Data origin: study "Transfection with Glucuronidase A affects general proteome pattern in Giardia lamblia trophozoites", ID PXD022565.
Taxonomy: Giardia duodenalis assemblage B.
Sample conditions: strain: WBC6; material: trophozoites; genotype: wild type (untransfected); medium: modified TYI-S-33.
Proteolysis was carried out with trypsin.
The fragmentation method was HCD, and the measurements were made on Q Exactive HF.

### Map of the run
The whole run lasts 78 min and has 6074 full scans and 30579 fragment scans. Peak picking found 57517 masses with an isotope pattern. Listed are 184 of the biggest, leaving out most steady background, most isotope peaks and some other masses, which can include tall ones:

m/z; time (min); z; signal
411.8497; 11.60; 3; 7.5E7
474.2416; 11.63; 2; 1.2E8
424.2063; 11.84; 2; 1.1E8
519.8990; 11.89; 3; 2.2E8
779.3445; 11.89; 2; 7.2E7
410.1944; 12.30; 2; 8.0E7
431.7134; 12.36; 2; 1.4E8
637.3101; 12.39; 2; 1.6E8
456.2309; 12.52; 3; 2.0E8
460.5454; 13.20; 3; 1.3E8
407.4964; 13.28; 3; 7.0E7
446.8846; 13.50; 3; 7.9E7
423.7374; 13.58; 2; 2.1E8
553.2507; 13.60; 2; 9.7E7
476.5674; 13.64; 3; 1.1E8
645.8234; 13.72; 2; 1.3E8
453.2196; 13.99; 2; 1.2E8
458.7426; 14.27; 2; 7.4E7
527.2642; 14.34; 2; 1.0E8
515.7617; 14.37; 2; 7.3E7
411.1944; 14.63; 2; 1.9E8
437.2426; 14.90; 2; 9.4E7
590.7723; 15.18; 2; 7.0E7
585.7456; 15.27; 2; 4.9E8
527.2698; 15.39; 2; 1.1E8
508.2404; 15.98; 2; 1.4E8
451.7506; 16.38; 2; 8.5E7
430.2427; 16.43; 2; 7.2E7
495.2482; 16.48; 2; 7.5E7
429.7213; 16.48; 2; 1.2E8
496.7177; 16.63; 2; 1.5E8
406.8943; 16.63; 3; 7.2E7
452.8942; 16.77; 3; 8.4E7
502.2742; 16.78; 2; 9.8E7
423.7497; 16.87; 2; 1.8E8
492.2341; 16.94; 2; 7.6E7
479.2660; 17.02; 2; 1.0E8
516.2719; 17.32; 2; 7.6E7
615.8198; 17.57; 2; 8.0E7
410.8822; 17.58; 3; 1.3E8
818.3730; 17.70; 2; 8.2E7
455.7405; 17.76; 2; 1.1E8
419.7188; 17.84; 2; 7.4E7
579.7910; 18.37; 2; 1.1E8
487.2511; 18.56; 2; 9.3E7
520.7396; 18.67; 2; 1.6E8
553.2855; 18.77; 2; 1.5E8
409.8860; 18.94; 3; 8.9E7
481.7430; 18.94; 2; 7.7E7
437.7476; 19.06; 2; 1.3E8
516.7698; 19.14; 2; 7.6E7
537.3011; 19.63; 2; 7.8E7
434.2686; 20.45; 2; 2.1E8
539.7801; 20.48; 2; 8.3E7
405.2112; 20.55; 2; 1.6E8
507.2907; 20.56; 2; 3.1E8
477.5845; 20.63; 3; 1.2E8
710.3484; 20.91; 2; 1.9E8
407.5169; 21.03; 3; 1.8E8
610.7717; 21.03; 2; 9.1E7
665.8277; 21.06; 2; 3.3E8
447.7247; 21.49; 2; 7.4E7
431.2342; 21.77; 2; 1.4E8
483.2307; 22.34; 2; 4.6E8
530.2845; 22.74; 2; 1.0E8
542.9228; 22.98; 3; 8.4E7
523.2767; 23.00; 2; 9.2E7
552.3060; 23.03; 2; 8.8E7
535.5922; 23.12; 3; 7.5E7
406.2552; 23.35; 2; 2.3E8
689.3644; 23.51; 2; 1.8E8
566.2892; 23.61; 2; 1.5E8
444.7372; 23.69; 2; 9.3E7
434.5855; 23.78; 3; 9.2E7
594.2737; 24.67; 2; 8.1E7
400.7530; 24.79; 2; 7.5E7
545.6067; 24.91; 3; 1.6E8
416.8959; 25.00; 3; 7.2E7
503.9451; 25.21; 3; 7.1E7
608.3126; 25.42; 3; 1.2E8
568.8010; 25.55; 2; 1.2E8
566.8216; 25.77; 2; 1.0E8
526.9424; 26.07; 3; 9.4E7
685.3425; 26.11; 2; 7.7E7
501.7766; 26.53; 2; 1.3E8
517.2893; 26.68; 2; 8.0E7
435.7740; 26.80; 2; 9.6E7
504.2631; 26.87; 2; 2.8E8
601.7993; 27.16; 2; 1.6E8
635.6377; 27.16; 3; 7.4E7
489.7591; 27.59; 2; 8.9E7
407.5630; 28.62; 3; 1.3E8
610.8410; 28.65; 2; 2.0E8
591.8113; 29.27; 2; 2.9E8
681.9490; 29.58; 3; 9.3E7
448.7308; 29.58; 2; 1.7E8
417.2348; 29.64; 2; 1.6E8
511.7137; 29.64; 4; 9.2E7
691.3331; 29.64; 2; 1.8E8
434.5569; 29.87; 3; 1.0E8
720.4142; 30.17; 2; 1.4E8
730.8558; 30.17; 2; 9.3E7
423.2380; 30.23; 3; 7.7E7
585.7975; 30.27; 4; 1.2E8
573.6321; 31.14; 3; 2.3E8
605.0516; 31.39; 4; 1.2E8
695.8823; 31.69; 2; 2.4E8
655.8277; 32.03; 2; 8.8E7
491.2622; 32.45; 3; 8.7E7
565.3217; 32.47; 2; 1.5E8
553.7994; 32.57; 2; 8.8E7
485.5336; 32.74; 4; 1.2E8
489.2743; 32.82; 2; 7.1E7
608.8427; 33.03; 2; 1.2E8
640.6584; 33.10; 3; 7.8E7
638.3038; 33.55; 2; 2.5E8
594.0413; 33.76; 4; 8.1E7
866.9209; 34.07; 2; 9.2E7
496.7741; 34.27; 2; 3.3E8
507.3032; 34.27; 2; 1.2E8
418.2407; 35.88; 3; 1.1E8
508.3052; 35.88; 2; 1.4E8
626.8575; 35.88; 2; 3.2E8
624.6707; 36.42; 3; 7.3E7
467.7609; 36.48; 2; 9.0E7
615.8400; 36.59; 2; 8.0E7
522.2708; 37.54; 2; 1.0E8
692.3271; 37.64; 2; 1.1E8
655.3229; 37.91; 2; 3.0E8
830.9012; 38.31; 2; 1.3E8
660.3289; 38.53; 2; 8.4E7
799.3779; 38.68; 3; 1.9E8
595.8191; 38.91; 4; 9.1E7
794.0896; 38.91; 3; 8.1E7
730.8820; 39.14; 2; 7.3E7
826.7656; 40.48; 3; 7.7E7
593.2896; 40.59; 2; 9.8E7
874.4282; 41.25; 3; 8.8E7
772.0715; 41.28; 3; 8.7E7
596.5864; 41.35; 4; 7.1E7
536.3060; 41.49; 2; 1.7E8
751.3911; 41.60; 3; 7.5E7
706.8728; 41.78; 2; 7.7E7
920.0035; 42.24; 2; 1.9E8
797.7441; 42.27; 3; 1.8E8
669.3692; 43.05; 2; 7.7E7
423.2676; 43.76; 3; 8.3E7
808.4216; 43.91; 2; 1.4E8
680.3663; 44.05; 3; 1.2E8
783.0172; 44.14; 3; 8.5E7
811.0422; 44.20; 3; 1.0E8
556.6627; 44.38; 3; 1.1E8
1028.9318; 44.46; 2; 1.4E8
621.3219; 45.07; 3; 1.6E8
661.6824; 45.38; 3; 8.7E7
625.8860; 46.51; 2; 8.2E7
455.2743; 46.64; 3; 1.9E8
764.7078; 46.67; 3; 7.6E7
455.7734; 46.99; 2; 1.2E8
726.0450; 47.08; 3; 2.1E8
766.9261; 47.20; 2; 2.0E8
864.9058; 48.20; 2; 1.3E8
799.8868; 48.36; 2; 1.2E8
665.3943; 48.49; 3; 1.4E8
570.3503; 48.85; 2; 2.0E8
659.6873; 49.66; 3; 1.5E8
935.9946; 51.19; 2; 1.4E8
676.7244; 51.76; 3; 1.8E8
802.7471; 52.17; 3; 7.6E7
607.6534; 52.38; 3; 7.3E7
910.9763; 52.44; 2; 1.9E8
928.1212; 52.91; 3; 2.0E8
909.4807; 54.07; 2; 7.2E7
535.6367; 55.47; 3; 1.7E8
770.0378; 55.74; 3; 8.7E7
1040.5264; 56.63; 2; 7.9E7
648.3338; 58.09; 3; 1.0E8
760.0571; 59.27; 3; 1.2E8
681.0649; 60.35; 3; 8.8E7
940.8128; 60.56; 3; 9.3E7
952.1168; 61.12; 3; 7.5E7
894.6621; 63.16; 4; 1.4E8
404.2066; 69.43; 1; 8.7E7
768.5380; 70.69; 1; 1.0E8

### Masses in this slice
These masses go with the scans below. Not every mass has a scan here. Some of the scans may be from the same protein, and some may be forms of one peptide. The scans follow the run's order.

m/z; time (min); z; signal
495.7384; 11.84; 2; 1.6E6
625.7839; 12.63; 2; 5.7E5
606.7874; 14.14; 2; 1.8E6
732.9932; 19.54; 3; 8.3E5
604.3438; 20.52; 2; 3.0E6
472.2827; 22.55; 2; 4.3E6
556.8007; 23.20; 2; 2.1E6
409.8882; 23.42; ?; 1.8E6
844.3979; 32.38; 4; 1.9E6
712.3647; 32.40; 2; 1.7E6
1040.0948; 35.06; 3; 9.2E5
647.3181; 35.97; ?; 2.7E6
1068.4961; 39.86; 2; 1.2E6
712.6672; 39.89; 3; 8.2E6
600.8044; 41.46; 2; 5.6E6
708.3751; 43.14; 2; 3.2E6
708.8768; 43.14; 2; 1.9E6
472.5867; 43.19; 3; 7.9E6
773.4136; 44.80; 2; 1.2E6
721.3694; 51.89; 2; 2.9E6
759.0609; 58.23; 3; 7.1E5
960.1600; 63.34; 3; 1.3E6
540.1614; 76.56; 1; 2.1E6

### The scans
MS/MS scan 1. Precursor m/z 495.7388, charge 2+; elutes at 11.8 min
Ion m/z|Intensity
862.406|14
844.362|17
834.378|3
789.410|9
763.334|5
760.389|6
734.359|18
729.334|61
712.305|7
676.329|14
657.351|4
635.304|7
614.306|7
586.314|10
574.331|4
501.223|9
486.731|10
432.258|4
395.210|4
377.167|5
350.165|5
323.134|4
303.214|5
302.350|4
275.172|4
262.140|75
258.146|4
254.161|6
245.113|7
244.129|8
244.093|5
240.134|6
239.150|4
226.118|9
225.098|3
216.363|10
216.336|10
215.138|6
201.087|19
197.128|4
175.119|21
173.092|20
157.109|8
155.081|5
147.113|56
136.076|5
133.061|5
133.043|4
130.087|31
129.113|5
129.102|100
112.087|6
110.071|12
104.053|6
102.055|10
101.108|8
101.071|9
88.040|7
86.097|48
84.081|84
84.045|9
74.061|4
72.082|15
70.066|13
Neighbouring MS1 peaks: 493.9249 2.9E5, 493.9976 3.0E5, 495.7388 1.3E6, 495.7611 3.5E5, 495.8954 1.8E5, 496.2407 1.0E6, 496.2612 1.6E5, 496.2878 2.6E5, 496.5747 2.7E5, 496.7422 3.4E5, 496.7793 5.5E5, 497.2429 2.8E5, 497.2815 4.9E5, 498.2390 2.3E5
Sequence: RPSC[+57.0215]IDDK, 0.99
Annotation: 129.10 y1-H2O, 84.08 immonium K-NH3, 262.14 y2, 729.33 b6, 147.11 y1, 86.10 immonium L/I, 130.09 y1-NH3, 844.36 b7, 70.07 immonium P, 586.31 a5, 486.73 parent-H2O 2+, 501.22 b4, 101.11 immonium K, 244.13 y2-H2O, 245.11 y2-NH3, 712.31 b6-NH3, 88.04 immonium D, 614.31 b5, 254.16 b2, 112.09 immonium R-NH3, 377.17 y3, 129.11 a1, 133.04 immonium C(cam)

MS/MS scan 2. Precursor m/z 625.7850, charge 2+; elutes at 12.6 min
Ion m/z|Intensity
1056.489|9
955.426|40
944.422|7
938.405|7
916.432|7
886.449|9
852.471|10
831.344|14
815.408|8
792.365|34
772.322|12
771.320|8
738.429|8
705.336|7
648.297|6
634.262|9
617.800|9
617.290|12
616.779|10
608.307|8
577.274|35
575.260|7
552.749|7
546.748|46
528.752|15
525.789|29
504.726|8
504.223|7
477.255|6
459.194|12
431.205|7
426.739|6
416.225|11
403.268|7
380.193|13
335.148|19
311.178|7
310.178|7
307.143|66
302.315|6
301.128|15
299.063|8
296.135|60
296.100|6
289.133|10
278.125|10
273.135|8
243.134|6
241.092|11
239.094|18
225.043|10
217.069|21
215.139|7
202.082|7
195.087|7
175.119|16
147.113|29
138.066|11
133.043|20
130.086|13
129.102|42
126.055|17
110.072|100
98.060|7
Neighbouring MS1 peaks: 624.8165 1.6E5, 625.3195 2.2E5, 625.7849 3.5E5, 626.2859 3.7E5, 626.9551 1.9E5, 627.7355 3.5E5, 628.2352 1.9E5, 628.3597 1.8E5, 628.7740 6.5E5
Sequence: TGHYSNNGIC[+57.0215]K, 0.99
Annotation: 110.07 immonium H, 307.14 y2, 296.14 b3, 546.75 y9 2+, 129.10 y1-H2O, 955.43 y8, 792.37 y7, 147.11 y1, 133.04 immonium C(cam), 301.13 internal-HY, 831.34 b8, 130.09 y1-NH3, 459.19 b4, 278.13 b3-H2O, 289.13 y2-H2O, 616.78 parent-H2O 2+, 273.14 internal-HY-CO, 916.43 a9, 202.08 internal-SN, 705.34 y6, 195.09 internal-GH, 575.26 y10 2+, 431.21 a4, 938.41 y8-NH3, 944.42 b9, 477.26 y4

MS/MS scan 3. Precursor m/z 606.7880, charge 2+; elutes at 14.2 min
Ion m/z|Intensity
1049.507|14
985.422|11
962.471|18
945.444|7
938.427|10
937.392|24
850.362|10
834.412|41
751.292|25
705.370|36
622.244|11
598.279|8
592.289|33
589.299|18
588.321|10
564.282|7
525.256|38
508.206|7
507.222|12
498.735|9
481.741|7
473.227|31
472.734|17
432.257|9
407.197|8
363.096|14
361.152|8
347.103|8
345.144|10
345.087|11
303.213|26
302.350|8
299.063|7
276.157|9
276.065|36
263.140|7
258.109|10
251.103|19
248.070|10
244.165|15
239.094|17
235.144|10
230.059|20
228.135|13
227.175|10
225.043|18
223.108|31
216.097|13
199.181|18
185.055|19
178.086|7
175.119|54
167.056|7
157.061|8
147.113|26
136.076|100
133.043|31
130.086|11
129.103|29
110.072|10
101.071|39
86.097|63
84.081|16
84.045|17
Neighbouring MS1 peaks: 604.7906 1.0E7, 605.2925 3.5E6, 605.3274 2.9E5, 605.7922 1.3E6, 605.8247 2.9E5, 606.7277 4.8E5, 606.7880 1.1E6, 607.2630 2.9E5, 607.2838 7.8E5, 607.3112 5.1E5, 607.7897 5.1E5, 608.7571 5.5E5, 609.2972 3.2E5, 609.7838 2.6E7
Sequence: YSQELC[+57.0215]EKR, 0.99
Annotation: 136.08 immonium Y, 86.10 immonium L/I, 175.12 y1, 834.41 y6, 101.07 immonium Q, 525.26 y8 2+, 705.37 y5, 592.29 y4, 133.04 immonium C(cam), 473.23 y7-NH3 2+, 223.11 a2, 303.21 y2, 251.10 b2, 962.47 y7, 84.05 immonium E-H2O, 472.73 y7-H2O 2+, 84.08 immonium K-NH3, 1049.51 y8, 216.10 internal-SQ, 345.14 internal-SQE, 258.11 internal-QE, 432.26 y3, 598.28 parent-NH3 2+, 361.15 b3-H2O, 481.74 y7 2+, 508.21 b4, 945.44 y7-NH3

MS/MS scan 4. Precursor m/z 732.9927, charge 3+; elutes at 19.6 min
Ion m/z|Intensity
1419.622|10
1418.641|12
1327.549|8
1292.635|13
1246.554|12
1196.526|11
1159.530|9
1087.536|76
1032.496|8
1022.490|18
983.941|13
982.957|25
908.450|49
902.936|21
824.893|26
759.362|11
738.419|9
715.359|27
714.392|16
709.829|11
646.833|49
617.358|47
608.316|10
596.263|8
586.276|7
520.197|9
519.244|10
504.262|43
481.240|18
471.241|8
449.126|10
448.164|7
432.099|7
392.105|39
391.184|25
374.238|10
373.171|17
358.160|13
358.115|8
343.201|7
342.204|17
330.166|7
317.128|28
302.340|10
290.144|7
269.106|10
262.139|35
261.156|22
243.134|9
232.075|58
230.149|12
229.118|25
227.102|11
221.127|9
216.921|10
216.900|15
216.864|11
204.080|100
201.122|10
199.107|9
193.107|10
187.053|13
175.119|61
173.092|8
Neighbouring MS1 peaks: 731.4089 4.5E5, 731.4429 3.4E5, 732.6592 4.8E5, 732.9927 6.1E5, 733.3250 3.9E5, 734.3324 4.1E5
Sequence: C[+57.0215]AC[+57.0215]GVMVTASHNPSKDNGYK at M+1, 0.99
From: Phosphomannomutase-2 (QR46_2168, A0A132NUT6)
Annotation: 204.08 a2, 232.08 b2, 908.45 y8, 392.11 b3, 317.13 internal-C[+57.0215]GV, 824.89 y15 2+, 982.96 y18 2+, 902.94 y17 2+, 481.24 y4, 1022.49 y9, 1418.64 y13, 759.36 y14 2+, 709.83 y13 2+, 449.13 b4, 1159.53 y10, 596.26 y5

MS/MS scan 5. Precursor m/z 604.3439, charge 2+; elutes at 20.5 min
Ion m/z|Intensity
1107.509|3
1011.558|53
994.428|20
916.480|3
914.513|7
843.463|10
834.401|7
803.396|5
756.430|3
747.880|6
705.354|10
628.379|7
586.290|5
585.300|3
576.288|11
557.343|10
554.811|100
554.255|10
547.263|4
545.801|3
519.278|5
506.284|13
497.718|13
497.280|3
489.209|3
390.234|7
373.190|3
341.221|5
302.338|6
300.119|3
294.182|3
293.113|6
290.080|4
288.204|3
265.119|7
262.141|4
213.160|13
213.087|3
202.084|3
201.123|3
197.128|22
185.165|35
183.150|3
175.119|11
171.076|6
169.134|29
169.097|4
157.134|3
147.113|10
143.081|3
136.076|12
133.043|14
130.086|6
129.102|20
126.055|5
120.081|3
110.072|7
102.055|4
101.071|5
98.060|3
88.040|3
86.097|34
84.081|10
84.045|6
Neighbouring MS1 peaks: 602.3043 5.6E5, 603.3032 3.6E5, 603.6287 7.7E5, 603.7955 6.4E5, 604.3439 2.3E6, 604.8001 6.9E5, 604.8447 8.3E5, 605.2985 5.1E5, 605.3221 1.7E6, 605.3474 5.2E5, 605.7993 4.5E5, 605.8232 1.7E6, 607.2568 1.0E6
Sequence: VPPASQAPITAR, 0.99
Annotation: 554.81 y11 2+, 1011.56 y10, 86.10 immonium L/I, 169.13 a2, 197.13 b2, 506.28 y10 2+, 175.12 y1, 843.46 y8, 557.34 y5, 914.51 y9, 628.38 y6, 84.05 immonium Q-NH3, 101.07 immonium Q, 169.10 internal-PA, 756.43 y7, 545.80 y11-H2O 2+, 294.18 b3, 497.28 y10-H2O 2+

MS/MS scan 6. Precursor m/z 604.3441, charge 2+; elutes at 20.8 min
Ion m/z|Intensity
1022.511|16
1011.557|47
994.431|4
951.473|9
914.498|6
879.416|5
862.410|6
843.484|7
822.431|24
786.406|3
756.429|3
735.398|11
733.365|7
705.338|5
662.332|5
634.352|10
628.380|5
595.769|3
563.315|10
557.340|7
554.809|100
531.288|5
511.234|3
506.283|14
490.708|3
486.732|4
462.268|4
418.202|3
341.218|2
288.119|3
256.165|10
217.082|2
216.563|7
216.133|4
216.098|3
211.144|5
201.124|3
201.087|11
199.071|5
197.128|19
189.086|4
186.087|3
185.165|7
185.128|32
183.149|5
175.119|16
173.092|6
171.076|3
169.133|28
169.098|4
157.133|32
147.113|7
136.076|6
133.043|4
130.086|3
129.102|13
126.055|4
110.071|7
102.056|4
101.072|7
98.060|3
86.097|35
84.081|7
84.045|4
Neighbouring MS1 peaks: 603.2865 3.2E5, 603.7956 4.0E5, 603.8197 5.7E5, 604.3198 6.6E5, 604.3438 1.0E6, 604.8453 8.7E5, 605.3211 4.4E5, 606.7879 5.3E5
The same precursor as scan 5 and at about the same time. Shared peaks include that scan's y1, y5, y6, y7, y9, y10, y10 2+ and y11 2+.
Sequence: VPPASQAPITAR, 0.99
Annotation: 554.81 y11 2+, 1011.56 y10, 86.10 immonium L/I, 169.13 a2, 197.13 b2, 175.12 y1, 506.28 y10 2+, 101.07 immonium Q, 557.34 y5, 914.50 y9, 173.09 internal-TA, 211.14 internal-PI, 628.38 y6, 183.15 internal-PI-CO, 84.05 immonium Q-NH3, 169.10 internal-PA, 216.10 internal-SQ, 756.43 y7

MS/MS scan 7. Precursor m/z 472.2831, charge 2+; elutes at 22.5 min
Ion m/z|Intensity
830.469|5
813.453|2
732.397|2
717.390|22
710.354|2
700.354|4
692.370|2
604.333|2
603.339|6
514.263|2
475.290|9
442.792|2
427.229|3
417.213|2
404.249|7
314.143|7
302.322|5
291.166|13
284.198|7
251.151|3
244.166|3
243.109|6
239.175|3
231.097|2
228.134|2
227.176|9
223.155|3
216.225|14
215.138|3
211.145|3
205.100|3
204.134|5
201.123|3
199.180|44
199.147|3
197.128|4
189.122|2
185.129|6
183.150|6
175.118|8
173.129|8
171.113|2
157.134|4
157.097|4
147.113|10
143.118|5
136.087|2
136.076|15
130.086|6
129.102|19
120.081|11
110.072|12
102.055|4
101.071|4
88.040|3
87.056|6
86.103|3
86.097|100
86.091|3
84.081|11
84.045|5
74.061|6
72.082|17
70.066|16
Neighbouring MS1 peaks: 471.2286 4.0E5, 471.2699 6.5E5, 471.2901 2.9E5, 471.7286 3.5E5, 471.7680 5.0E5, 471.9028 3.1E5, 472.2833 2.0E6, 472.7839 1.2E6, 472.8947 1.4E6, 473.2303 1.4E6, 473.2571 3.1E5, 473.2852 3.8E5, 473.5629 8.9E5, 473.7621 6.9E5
Sequence: LLNQALSGK, 0.99
From: Alpha-9 giardin (QR46_3691, A0A132NQL1)
Annotation: 86.10 immonium L/I, 199.18 a2, 717.39 y7, 129.10 y1-H2O, 291.17 y3, 84.08 immonium K-NH3, 147.11 y1, 227.18 b2, 475.29 y5, 173.13 internal-LS-CO, 314.14 internal-NQA, 404.25 y4, 243.11 internal-NQ, 87.06 immonium N, 603.34 y6, 185.13 internal-AL, 130.09 y1-NH3, 830.47 y8, 204.13 y2, 84.05 immonium Q-NH3, 700.35 y7-NH3, 157.13 internal-AL-CO, 101.07 immonium Q, 201.12 internal-LS, 427.23 internal-LNQA, 813.45 y8-NH3, 228.13 internal-LN

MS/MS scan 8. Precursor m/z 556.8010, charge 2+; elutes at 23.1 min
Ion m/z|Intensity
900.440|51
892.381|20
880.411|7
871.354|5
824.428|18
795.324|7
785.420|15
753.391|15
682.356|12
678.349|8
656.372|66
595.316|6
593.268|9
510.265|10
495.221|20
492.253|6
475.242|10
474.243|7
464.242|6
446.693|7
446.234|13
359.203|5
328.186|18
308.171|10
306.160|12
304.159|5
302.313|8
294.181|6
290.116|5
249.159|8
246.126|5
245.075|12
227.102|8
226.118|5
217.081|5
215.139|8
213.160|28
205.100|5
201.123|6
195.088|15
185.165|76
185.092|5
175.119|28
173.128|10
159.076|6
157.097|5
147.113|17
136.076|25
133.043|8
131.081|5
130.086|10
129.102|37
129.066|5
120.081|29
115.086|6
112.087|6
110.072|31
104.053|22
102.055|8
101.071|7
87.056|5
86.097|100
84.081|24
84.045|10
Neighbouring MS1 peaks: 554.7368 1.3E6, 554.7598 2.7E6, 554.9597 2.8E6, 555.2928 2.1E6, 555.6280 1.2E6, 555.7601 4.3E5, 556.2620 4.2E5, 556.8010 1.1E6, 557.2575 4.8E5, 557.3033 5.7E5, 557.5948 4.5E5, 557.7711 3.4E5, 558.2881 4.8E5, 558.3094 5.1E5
Sequence: LVDEPISPSR, 0.99
Annotation: 86.10 immonium L/I, 185.17 a2, 656.37 y6, 900.44 y8, 175.12 y1, 213.16 b2, 328.19 b3, 785.42 y7, 446.23 y4, 245.08 internal-DE, 84.05 immonium E-H2O, 173.13 internal-IS-CO, 102.06 immonium E, 227.10 internal-EP, 201.12 internal-IS, 112.09 immonium R-NH3, 359.20 y3, 185.09 internal-SP, 217.08 internal-DE-CO, 157.10 internal-SP-CO
Probable co-eluting peptide: SAMAASGSYLR, 2+, precursor 557.27. Ions: 159.08 b2, 290.12 b3, 595.32 y5, 753.39 y7, 824.43 y8

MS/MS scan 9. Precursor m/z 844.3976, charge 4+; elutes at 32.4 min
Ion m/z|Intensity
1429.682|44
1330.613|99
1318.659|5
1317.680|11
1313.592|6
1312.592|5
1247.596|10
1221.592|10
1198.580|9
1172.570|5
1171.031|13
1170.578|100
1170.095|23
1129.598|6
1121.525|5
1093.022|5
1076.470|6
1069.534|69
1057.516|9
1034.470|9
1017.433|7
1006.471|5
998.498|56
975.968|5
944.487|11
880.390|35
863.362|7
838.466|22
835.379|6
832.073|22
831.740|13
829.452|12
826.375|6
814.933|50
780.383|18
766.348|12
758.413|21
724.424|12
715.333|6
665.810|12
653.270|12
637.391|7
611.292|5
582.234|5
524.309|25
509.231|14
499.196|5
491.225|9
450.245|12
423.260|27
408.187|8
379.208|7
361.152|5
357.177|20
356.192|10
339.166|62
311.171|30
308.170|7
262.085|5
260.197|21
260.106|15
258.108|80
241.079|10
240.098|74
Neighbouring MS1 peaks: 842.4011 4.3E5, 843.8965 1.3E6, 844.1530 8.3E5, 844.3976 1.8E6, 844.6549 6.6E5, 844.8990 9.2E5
Sequence: HAVAASNDNPGPGAYENNYLSTGKDAPAASLSGR at M+2, 0.50; else HAVAASNDNPGPGAYENN[+0.9840]YLSTGKDAPAASLSGR at M+1, 0.20; else HAVAASNDNPGPGAYEN[+0.9840]NYLSTGKDAPAASLSGR at M+1, 0.15
The extra dalton could be deamidation or an isotope peak.
Annotation (best match): 880.39 b9, 832.07 y25 3+ M+1, 758.41 y8, 780.38 y23 3+, 509.23 b11-NH3 2+, 831.74 y25 3+, 450.25 b5, 766.35 b8, 829.45 y9, 1317.68 y14, 944.49 y10, 1057.52 y20 2+, 1198.58 y24 2+, 1034.47 b11, 379.21 b4, 308.17 b3, 1017.43 b11-NH3, 863.36 b9-NH3, 1129.60 y12, 975.97 y19 2+, 1006.47 a11, 1093.02 y21 2+, 1121.53 y22 2+

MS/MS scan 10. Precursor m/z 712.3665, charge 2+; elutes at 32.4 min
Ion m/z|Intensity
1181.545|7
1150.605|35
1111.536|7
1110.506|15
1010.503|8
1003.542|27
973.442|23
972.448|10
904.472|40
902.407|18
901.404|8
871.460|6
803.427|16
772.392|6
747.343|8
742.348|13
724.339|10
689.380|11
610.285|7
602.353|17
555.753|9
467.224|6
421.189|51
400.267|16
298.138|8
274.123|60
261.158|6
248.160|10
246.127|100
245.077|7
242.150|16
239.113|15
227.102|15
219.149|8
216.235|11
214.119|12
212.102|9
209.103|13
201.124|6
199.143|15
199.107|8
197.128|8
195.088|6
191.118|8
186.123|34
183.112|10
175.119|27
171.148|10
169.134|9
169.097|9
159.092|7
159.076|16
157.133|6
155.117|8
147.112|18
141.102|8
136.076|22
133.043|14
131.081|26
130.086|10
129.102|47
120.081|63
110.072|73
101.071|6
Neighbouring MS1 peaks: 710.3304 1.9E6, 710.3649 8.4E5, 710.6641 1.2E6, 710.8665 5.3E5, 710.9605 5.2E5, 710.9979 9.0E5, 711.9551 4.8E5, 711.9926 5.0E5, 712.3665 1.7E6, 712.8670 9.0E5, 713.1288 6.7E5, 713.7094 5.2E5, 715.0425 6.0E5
Sequence: C[+57.0215]LFVTNSPASVTK, 0.99
Annotation: 246.13 a2, 120.08 immonium F, 274.12 b2, 421.19 b3, 129.10 y1-H2O, 904.47 y9, 1150.61 y11, 1003.54 y10, 131.08 internal-AS-CO, 973.44 b9-NH3, 902.41 b8-NH3, 147.11 y1, 602.35 y6, 803.43 y8, 159.08 internal-AS, 133.04 a1, 689.38 y7, 130.09 y1-NH3, 183.11 internal-VT-H2O, 248.16 y2, 169.10 internal-PA, 141.10 internal-PA-CO, 201.12 internal-VT, 261.16 internal-LF

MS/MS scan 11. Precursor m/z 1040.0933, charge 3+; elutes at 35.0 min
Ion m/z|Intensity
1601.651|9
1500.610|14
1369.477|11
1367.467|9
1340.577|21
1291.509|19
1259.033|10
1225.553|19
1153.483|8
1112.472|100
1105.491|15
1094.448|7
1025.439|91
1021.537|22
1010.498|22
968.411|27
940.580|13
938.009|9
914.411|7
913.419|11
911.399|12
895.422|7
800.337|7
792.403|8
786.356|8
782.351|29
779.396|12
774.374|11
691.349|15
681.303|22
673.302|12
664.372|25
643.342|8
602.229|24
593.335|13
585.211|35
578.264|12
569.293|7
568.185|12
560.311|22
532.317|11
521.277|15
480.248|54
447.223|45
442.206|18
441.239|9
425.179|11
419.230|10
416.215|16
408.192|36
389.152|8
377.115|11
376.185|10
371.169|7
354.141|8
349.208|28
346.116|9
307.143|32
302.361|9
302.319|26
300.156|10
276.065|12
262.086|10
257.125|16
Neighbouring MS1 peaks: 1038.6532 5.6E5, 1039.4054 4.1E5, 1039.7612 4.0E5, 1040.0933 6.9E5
Sequence: GQANAC[+57.0215]PTLEGAGC[+57.0215]ETC[+57.0215]DLSGGETC[+57.0215]LTC[+57.0215]K at M+1, 0.99
Annotation: 1112.47 y10, 1025.44 y9, 408.19 y3, 585.21 b6-NH3, 307.14 y2, 782.35 y6, 968.41 y8, 602.23 b6, 681.30 y5, 1340.58 y12, 1225.55 y11, 442.21 b5, 257.13 b3, 521.28 y4, 1500.61 y13, 276.07 internal-C[+57.0215]D, 911.40 y7, 913.42 b9, 425.18 b5-NH3, 377.12 internal-TC[+57.0215]D, 262.09 internal-TC[+57.0215], 300.16 internal-LEG, 346.12 internal-NAC[+57.0215], 1601.65 y14, 354.14 b4-NH3, 1153.48 b12-NH3, 1094.45 y10-H2O, 800.34 b8, 569.29 internal-PTLEGA, 895.42 b9-H2O, 371.17 b4

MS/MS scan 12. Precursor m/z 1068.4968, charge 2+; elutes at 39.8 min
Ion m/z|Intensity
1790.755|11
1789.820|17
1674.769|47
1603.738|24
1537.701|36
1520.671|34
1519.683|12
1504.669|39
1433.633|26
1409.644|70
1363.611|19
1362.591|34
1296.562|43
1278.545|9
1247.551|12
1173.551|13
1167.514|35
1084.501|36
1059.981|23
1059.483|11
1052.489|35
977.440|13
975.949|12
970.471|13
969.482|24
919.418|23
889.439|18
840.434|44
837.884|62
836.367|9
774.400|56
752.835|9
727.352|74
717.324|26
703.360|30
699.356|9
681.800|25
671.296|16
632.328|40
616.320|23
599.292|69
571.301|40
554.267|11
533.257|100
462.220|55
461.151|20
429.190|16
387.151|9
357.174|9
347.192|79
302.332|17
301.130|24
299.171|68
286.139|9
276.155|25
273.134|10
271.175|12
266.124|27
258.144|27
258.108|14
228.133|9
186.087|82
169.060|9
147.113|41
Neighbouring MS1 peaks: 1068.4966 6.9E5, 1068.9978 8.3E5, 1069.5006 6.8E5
Sequence: ANIYHQLEDYDAAVADAEK, 0.99
Annotation: 533.26 y5, 186.09 b2, 347.19 y3, 727.35 b6, 1409.64 y13, 599.29 b5, 299.17 b3, 837.88 b15 2+, 774.40 y8, 462.22 y4, 1674.77 b15, 840.43 b7, 1296.56 y12, 147.11 y1, 571.30 a5, 632.33 y6, 1504.67 b13, 1537.70 y14, 1084.50 b9, 1052.49 y10, 1167.51 y11, 1362.59 b11, 1520.67 y14-NH3, 703.36 y7, 266.12 internal-HQ, 258.14 y2-H2O, 1433.63 b12, 717.32 b12 2+, 681.80 b11 2+, 276.16 y2, 1603.74 b14, 969.48 b8, 301.13 internal-YH, 919.42 y16 2+, 1059.98 parent-NH3 2+, 1789.82 b16, 429.19 internal-YHQ, 258.11 internal-DAA, 271.18 a3, 1519.68 y14-H2O, 1247.55 b10, 975.95 y17 2+, 1059.48 parent-H2O 2+, 273.13 internal-YH-CO, 387.15 internal-ADAE, 286.14 internal-VAD, 1278.55 y12-H2O, 228.13 internal-NI, 357.17 internal-DAAV, 752.84 b13 2+, 699.36 a6, 169.06 b2-NH3

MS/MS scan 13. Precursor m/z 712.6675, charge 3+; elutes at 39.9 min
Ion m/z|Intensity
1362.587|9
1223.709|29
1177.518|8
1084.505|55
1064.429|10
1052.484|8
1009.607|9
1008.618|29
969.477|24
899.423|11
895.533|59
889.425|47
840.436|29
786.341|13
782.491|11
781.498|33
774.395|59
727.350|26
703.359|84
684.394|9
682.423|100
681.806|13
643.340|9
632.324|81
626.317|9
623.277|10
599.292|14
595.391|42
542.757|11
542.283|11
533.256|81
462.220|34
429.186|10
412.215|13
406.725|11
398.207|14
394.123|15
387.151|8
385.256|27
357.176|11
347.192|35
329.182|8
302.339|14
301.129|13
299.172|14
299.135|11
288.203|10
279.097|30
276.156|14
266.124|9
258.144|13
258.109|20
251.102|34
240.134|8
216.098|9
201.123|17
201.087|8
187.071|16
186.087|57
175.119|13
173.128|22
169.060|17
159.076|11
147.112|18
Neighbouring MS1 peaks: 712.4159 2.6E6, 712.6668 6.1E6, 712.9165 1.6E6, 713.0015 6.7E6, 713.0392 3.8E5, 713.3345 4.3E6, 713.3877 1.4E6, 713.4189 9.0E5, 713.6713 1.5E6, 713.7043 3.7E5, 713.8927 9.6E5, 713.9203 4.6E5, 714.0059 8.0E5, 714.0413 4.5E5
Same neutral mass as scan 12, at another charge and at about the same time. Recurring here: scan 12's y2, y3, y4, y5, y6, y7, y8 and y10.
Sequence: ANIYHQLEDYDAAVADAEK, 0.99
Annotation: 703.36 y7, 533.26 y5, 632.32 y6, 774.40 y8, 186.09 b2, 1084.51 b9, 889.43 y9, 347.19 y3, 462.22 y4, 251.10 internal-DY-CO, 279.10 internal-DY, 840.44 b7, 727.35 b6, 969.48 b8, 258.11 internal-DAA, 147.11 y1, 169.06 b2-NH3, 187.07 internal-DA, 394.12 internal-DYD, 299.17 b3, 276.16 y2, 599.29 b5, 681.81 b11 2+, 301.13 internal-YH, 258.14 y2-H2O, 159.08 internal-DA-CO, 357.18 internal-DAAV, 542.76 b9 2+, 429.19 internal-YHQ, 266.12 internal-HQ, 1362.59 b11, 329.18 y3-H2O, 387.15 internal-ADAE, 1052.48 y10, 201.09 internal-AE
Probable co-eluting peptide: VTGGTLNVSPLPIR, 2+, precursor 712.42. Ions: 175.12 y1, 201.12 b2, 288.20 y2, 385.26 y3, 595.39 y5, 643.34 b7, 682.42 y6, 895.53 y8, 1008.62 y9, 1223.71 y12

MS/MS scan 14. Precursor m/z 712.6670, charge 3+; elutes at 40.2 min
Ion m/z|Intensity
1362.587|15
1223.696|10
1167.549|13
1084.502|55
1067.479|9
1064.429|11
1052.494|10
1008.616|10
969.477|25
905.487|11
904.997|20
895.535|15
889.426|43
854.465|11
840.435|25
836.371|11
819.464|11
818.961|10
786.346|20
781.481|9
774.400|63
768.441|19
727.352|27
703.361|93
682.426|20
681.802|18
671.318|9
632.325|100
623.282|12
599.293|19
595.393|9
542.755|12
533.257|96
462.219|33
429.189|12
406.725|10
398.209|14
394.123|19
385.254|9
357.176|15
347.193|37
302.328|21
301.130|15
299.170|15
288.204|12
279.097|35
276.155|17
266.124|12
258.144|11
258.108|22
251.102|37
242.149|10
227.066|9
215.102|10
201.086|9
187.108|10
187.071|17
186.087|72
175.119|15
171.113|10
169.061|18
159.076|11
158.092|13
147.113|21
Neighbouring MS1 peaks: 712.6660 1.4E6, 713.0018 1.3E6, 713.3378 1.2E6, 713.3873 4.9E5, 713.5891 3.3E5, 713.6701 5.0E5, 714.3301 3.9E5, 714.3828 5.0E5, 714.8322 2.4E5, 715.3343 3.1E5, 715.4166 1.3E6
The same neutral mass as scan 12, in a different charge state and at about the same time. The peaks in common include that scan's y2, y3, y4, y5, y6, y7, y8 and y10.
Sequence: ANIYHQLEDYDAAVADAEK, 0.99
Annotation: 632.33 y6, 533.26 y5, 703.36 y7, 186.09 b2, 774.40 y8, 1084.50 b9, 889.43 y9, 251.10 internal-DY-CO, 347.19 y3, 279.10 internal-DY, 462.22 y4, 727.35 b6, 969.48 b8, 840.44 b7, 258.11 internal-DAA, 147.11 y1, 394.12 internal-DYD, 599.29 b5, 681.80 b11 2+, 169.06 b2-NH3, 276.16 y2, 187.07 internal-DA, 299.17 b3, 1362.59 b11, 357.18 internal-DAAV, 301.13 internal-YH, 158.09 a2, 429.19 internal-YHQ, 266.12 internal-HQ, 542.76 b9 2+, 159.08 internal-DA-CO, 258.14 y2-H2O, 1052.49 y10, 242.15 internal-QL, 171.11 internal-AV, 1067.48 b9-NH3, 201.09 internal-AE

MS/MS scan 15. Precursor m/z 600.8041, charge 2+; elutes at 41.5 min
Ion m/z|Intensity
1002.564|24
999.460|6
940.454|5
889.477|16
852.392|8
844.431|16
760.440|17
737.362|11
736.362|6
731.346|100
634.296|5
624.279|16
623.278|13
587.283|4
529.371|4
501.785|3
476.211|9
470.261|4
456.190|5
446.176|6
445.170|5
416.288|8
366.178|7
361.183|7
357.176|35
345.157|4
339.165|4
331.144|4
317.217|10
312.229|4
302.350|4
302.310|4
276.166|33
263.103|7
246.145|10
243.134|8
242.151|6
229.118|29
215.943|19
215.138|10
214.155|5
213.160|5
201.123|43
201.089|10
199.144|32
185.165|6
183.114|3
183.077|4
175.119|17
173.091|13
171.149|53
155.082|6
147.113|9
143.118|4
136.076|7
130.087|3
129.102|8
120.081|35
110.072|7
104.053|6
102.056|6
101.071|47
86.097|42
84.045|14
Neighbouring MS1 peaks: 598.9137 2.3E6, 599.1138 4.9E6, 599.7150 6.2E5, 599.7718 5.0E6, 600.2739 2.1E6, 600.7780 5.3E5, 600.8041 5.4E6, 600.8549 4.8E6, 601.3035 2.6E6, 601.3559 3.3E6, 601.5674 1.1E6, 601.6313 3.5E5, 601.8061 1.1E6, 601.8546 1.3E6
Sequence: DLQLPGWDTR, 0.99
From: Phosphomannomutase-2 (QR46_2168, A0A132NUT6)
Annotation: 731.35 y6, 101.07 immonium Q, 201.12 a2, 86.10 immonium L/I, 357.18 b3, 276.17 y2, 229.12 b2, 175.12 y1, 844.43 y7, 84.05 immonium Q-NH3, 366.18 y6 2+, 634.30 y5, 456.19 internal-PGWD, 339.17 b3-H2O, 470.26 b4
Probable co-eluting peptide: VVLEC[+57.0215]ALVGIK, 2+, precursor 600.85. Ions: 147.11 y1, 199.14 b2, 312.23 b3, 317.22 y3, 416.29 y4, 529.37 y5, 760.44 y7, 889.48 y8, 1002.56 y9

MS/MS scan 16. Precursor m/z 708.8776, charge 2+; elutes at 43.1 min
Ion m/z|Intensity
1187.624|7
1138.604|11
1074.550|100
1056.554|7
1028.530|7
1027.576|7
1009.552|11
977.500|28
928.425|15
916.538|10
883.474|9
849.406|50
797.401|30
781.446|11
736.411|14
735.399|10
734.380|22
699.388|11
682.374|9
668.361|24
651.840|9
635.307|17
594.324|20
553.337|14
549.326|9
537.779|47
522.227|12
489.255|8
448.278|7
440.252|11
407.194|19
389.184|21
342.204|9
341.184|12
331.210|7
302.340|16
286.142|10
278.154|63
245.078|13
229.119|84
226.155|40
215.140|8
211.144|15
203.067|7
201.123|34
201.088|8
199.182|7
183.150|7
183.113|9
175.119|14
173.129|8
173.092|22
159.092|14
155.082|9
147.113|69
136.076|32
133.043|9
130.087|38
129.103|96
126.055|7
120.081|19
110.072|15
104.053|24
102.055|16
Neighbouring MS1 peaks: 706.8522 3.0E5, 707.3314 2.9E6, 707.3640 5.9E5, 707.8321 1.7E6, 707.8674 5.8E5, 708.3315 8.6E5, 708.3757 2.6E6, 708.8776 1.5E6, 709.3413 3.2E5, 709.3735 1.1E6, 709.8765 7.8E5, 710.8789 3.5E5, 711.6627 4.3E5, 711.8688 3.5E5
Sequence: LDLPKDVLDEMK at M+1, 0.99
Annotation: 1074.55 y9, 129.10 y1-H2O, 229.12 b2, 147.11 y1, 278.15 y2, 849.41 y7, 537.78 y9 2+, 226.16 internal-PK, 130.09 y1-NH3, 201.12 a2, 977.50 y8, 104.05 immonium M, 668.36 internal-PKDVLD, 734.38 y6, 389.18 y3-H2O, 594.32 y10 2+, 407.19 y3, 635.31 y5, 102.06 immonium E, 211.14 internal-LP, 553.34 internal-PKDVL, 245.08 internal-DE, 341.18 internal-PKD, 522.23 y4, 1009.55 b9, 1138.60 b10, 440.25 internal-PKDV, 781.45 b7, 682.37 b6, 651.84 y11 2+, 342.20 b3, 489.26 y8 2+, 183.15 internal-LP-CO, 1056.55 y9-H2O, 1187.62 y10

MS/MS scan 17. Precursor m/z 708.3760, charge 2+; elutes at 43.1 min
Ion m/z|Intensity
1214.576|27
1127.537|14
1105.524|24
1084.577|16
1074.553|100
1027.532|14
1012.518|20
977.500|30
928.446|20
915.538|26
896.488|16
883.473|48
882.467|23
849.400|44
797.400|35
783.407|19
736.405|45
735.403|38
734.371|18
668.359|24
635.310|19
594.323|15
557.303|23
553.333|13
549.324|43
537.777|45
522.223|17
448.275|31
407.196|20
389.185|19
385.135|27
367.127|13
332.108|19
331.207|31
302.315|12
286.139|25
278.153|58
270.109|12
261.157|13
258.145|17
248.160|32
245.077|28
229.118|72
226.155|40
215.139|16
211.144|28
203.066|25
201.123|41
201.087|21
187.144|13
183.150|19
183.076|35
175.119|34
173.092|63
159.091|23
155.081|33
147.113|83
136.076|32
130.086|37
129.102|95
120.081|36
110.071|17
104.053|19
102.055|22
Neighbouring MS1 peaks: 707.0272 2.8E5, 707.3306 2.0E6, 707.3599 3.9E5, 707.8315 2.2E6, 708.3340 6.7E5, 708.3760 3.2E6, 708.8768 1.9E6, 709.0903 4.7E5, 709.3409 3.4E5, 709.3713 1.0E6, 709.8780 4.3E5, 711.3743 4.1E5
Sequence: LDLPKDVLDEMK, 0.99
Annotation: 1074.55 y9, 129.10 y1-H2O, 147.11 y1, 229.12 b2, 278.15 y2, 537.78 y9 2+, 849.40 y7, 201.12 a2, 130.09 y1-NH3, 977.50 y8, 668.36 internal-PKDVLD, 102.06 immonium E, 407.20 y3, 389.19 y3-H2O, 104.05 immonium M, 635.31 y5, 734.37 y6, 522.22 y4, 594.32 y10 2+, 553.33 internal-PKDVL
Probable co-eluting peptide: EASDEFWTSLTK, 2+, precursor 707.33. Ions: 201.09 b2, 248.16 y2, 448.28 y4, 549.32 y5, 735.40 y6, 882.47 y7

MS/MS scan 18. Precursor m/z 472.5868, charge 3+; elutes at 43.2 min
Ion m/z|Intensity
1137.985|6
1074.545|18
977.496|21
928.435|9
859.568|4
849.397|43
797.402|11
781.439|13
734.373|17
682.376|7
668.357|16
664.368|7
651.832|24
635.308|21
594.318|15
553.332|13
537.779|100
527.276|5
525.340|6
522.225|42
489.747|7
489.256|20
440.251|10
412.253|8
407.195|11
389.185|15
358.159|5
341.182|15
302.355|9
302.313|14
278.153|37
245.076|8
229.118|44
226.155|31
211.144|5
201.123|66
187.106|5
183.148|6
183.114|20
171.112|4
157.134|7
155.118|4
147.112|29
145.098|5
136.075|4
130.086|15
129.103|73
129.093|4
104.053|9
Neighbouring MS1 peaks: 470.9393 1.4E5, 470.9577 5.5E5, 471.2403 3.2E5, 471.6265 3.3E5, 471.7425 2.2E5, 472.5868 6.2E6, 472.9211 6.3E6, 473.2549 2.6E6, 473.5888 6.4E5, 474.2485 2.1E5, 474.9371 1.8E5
Same neutral mass as scan 17, in a different charge state and at about the same time. Recurring here: scan 17's y4, y5, y6, y7, y8, y9, y9 2+ and y10 2+.
Sequence: LDLPKDVLDEMK, 0.99
Annotation: 537.78 y9 2+, 129.10 y1-H2O, 201.12 a2, 229.12 b2, 849.40 y7, 522.23 y4, 278.15 y2, 226.16 internal-PK, 147.11 y1, 651.83 y11 2+, 635.31 y5, 977.50 y8, 489.26 y8 2+, 1074.55 y9, 734.37 y6, 668.36 internal-PKDVLD, 389.19 y3-H2O, 594.32 y10 2+, 130.09 y1-NH3, 341.18 internal-PKD, 553.33 internal-PKDVL, 781.44 b7, 407.20 y3, 440.25 internal-PKDV, 104.05 immonium M, 245.08 internal-DE, 682.38 b6, 664.37 b6-H2O, 183.15 internal-LP-CO, 358.16 internal-LDE, 211.14 internal-LP

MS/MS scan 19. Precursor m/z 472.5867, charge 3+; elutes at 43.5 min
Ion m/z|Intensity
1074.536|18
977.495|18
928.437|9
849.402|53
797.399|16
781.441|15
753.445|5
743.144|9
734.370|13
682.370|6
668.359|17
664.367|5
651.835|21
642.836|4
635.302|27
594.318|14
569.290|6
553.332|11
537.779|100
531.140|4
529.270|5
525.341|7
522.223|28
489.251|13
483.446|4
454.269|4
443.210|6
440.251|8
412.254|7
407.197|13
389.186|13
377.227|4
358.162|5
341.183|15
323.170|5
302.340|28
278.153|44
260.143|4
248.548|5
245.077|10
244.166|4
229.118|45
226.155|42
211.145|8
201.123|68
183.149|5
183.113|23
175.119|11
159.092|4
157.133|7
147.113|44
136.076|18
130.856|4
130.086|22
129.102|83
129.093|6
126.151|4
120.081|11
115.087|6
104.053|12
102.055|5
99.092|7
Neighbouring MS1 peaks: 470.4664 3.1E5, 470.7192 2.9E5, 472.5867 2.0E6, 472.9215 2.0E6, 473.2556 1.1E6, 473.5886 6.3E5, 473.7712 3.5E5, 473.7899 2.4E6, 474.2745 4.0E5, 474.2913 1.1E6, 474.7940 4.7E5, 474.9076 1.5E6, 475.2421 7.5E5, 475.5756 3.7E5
Same precursor as scan 18 and at about the same time. Shared peaks include scan 18's y6, y7, y8, y8 2+, y9, y9 2+, y10 2+ and y11 2+.
Sequence: LDLPKDVLDEMK, 0.99
Annotation: 537.78 y9 2+, 129.10 y1-H2O, 201.12 a2, 849.40 y7, 229.12 b2, 278.15 y2, 147.11 y1, 226.16 internal-PK, 522.22 y4, 635.30 y5, 130.09 y1-NH3, 651.84 y11 2+, 977.50 y8, 1074.54 y9, 668.36 internal-PKDVLD, 781.44 b7, 341.18 internal-PKD, 594.32 y10 2+, 407.20 y3, 734.37 y6, 489.25 y8 2+, 389.19 y3-H2O, 104.05 immonium M, 553.33 internal-PKDVL, 245.08 internal-DE, 440.25 internal-PKDV, 211.15 internal-LP, 682.37 b6, 443.21 internal-DVLD, 358.16 internal-LDE, 183.15 internal-LP-CO, 753.45 a7, 102.06 immonium E, 664.37 b6-H2O, 529.27 y9-NH3 2+, 260.14 y2-H2O, 642.84 y11-H2O 2+

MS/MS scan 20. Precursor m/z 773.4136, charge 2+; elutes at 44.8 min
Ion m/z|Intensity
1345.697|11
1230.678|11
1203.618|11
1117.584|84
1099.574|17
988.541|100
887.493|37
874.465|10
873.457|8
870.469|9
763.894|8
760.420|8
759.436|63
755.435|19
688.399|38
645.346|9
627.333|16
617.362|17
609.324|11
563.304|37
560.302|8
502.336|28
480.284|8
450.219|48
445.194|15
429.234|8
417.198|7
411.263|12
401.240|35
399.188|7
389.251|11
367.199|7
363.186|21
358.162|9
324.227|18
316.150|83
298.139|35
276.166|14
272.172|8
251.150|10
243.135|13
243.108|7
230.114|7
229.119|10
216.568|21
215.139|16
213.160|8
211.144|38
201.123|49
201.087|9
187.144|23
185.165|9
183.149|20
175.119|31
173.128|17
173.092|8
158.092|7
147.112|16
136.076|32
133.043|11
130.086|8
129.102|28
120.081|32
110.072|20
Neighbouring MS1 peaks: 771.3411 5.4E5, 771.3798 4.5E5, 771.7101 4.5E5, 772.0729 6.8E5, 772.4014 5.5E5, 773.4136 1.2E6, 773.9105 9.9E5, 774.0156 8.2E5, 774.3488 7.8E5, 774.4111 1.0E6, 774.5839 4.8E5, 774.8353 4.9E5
Sequence: LSDIETQAADLLTR, 0.90
From: Vesicle-trafficking protein SEC22b (QR46_0529, A0A132NZE4)
Annotation: 988.54 y9, 1117.58 y10, 316.15 b3, 759.44 y7, 201.12 b2, 688.40 y6, 887.49 y8, 298.14 b3-H2O, 401.24 a4, 175.12 y1, 502.34 y4, 187.14 internal-LT-CO, 173.13 a2, 1099.57 y10-H2O, 617.36 y5, 215.14 internal-LT, 445.19 internal-SDIE, 276.17 y2, 243.14 internal-IE, 389.25 y3, 1345.70 y12, 1230.68 y11, 229.12 internal-DI, 870.47 y8-NH3, 358.16 internal-DIE, 429.23 b4, 230.11 internal-TQ, 158.09 y1-NH3

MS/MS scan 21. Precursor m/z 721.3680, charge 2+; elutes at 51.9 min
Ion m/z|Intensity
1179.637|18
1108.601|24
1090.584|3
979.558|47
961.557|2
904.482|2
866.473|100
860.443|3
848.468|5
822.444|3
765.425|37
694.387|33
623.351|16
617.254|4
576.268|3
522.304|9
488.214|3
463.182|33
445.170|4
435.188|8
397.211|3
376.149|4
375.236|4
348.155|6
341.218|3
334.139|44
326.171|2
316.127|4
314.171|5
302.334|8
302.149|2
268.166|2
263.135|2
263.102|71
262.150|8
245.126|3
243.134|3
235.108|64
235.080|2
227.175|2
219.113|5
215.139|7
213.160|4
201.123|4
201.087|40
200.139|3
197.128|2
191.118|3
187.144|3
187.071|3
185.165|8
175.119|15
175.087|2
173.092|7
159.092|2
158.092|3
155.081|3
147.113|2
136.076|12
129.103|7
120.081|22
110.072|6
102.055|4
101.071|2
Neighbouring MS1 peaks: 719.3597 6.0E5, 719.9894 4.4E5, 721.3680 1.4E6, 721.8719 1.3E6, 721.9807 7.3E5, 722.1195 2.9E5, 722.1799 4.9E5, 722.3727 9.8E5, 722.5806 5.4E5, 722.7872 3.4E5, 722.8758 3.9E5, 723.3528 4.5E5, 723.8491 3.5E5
Sequence: DFAEITAATFLSR, 0.99
From: Phosphomannomutase-2 (QR46_2168, A0A132NUT6)
Annotation: 866.47 y8, 263.10 b2, 235.11 a2, 979.56 y9, 334.14 b3, 201.09 internal-AE, 765.43 y7, 694.39 y6, 463.18 b4, 1108.60 y10, 120.08 immonium F, 1179.64 y11, 623.35 y5, 175.12 y1, 522.30 y4, 262.15 y2, 435.19 a4, 215.14 internal-IT, 173.09 internal-TA, 348.16 internal-FAE, 314.17 internal-AEI, 219.11 internal-FA, 848.47 y8-H2O, 316.13 b3-H2O, 201.12 internal-LS, 375.24 y3, 102.06 immonium E, 445.17 b4-H2O, 1090.58 y10-H2O, 576.27 b5, 155.08 internal-TA-H2O, 245.13 y2-NH3, 187.14 internal-IT-CO, 191.12 internal-FA-CO, 158.09 y1-NH3, 243.13 internal-EI, 197.13 internal-IT-H2O

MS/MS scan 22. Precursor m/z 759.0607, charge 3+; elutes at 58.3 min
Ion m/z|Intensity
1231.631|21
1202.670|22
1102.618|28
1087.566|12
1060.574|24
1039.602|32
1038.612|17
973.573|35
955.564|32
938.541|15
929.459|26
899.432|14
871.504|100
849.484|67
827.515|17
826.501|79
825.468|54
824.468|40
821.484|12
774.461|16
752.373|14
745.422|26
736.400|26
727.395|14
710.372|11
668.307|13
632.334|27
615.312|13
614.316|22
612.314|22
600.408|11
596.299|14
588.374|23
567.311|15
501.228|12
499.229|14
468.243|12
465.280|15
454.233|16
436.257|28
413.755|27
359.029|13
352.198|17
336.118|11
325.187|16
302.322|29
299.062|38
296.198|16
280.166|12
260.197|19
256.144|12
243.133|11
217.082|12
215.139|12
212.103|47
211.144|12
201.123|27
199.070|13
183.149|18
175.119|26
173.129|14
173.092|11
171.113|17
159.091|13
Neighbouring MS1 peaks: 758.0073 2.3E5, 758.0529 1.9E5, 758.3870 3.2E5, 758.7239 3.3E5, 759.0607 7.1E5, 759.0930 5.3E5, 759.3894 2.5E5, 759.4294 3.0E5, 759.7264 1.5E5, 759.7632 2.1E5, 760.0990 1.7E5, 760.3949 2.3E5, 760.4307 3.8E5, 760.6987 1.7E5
Sequence: VANDTLLSDIGSSEPWSQLIK at M+2, 0.99
From: Alpha-9 giardin (QR46_3691, A0A132NQL1)
Annotation: 871.50 y7, 436.26 y7 2+, 929.46 b9, 588.37 y5, 612.31 internal-PWSQL, 614.32 b6, 1231.63 y11, 260.20 y2, 171.11 b2, 774.46 y6, 596.30 b6-H2O, 727.40 b7, 499.23 internal-PWSQ, 159.09 immonium W, 501.23 b5, 1087.57 y9, 710.37 b7-NH3

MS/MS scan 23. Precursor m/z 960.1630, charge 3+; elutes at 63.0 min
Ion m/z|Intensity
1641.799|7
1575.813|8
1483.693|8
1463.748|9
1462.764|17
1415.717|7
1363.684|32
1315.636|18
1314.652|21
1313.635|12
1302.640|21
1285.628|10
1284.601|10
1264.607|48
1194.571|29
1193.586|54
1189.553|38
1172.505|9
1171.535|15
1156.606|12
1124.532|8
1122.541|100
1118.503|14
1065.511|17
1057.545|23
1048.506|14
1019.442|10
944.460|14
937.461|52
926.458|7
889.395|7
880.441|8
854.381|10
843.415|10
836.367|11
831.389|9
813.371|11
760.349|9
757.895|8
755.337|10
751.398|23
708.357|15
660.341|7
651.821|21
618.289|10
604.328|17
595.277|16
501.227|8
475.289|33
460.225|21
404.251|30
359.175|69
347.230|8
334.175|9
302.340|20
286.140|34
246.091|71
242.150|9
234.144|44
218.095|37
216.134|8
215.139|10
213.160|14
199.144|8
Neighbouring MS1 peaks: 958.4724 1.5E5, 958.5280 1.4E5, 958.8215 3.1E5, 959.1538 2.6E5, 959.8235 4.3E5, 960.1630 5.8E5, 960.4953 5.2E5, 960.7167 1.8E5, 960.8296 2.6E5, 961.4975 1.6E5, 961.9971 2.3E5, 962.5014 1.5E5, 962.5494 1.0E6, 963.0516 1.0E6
Sequence: no peptide assigned
Seems to contain ions of: NMITGTSQADVAILVVAAGQGEFEAGISK, 3+, precursor 959.83. Ions: 234.14 y2, 246.09 b2, 347.23 y3, 359.18 b3, 404.25 y4, 460.23 b4, 475.29 y5, 604.33 y6, 618.29 b6, 751.40 y7, 880.44 y8, 937.46 y9, 1019.44 b10, 1122.54 y11, 1189.55 b12, 1193.59 y12, 1302.64 b13, 1363.68 y14, 1415.72 b14

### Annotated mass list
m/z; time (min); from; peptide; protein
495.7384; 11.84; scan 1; RPSC[+57.0215]IDDK; -
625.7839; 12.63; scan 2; TGHYSNNGIC[+57.0215]K; -
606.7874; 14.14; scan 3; YSQELC[+57.0215]EKR; -
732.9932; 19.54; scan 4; C[+57.0215]AC[+57.0215]GVMVTASHNPSKDNGYK at M+1; Phosphomannomutase-2 (A0A132NUT6)
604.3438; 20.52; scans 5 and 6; VPPASQAPITAR; -
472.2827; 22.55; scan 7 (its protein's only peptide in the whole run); LLNQALSGK; Alpha-9 giardin (A0A132NQL1) (rests on one peptide)
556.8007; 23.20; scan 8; LVDEPISPSR; -
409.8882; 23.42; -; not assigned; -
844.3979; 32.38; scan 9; HAVAASNDNPGPGAYENNYLSTGKDAPAASLSGR at M+2 (uncertain); -
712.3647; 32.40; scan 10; C[+57.0215]LFVTNSPASVTK; -
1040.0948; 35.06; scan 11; GQANAC[+57.0215]PTLEGAGC[+57.0215]ETC[+57.0215]DLSGGETC[+57.0215]LTC[+57.0215]K at M+1; -
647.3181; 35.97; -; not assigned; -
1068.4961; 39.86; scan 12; ANIYHQLEDYDAAVADAEK; -
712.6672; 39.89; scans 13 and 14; ANIYHQLEDYDAAVADAEK; -
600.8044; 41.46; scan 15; DLQLPGWDTR; Phosphomannomutase-2 (A0A132NUT6)
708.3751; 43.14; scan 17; LDLPKDVLDEMK; -
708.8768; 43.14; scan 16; LDLPKDVLDEMK at M+1; -
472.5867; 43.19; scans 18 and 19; LDLPKDVLDEMK; -
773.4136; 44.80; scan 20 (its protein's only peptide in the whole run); LSDIETQAADLLTR; Vesicle-trafficking protein SEC22b (A0A132NZE4) (rests on one peptide)
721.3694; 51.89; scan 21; DFAEITAATFLSR; Phosphomannomutase-2 (A0A132NUT6)
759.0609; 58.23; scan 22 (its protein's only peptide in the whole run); VANDTLLSDIGSSEPWSQLIK at M+2; Alpha-9 giardin (A0A132NQL1) (rests on one peptide)
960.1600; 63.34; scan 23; not assigned; -
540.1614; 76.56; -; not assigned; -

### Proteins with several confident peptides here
- Scans 4, 15 and 21: 3 peptides of Phosphomannomutase-2 (QR46_2168, A0A132NUT6). These scans cover residues 107-119, 144-163 and 573-582 of its 653 residues.
- Scans 7 and 22: 2 peptides of Alpha-9 giardin (QR46_3691, A0A132NQL1). These scans cover residues 83-91 and 123-143 of its 302 residues.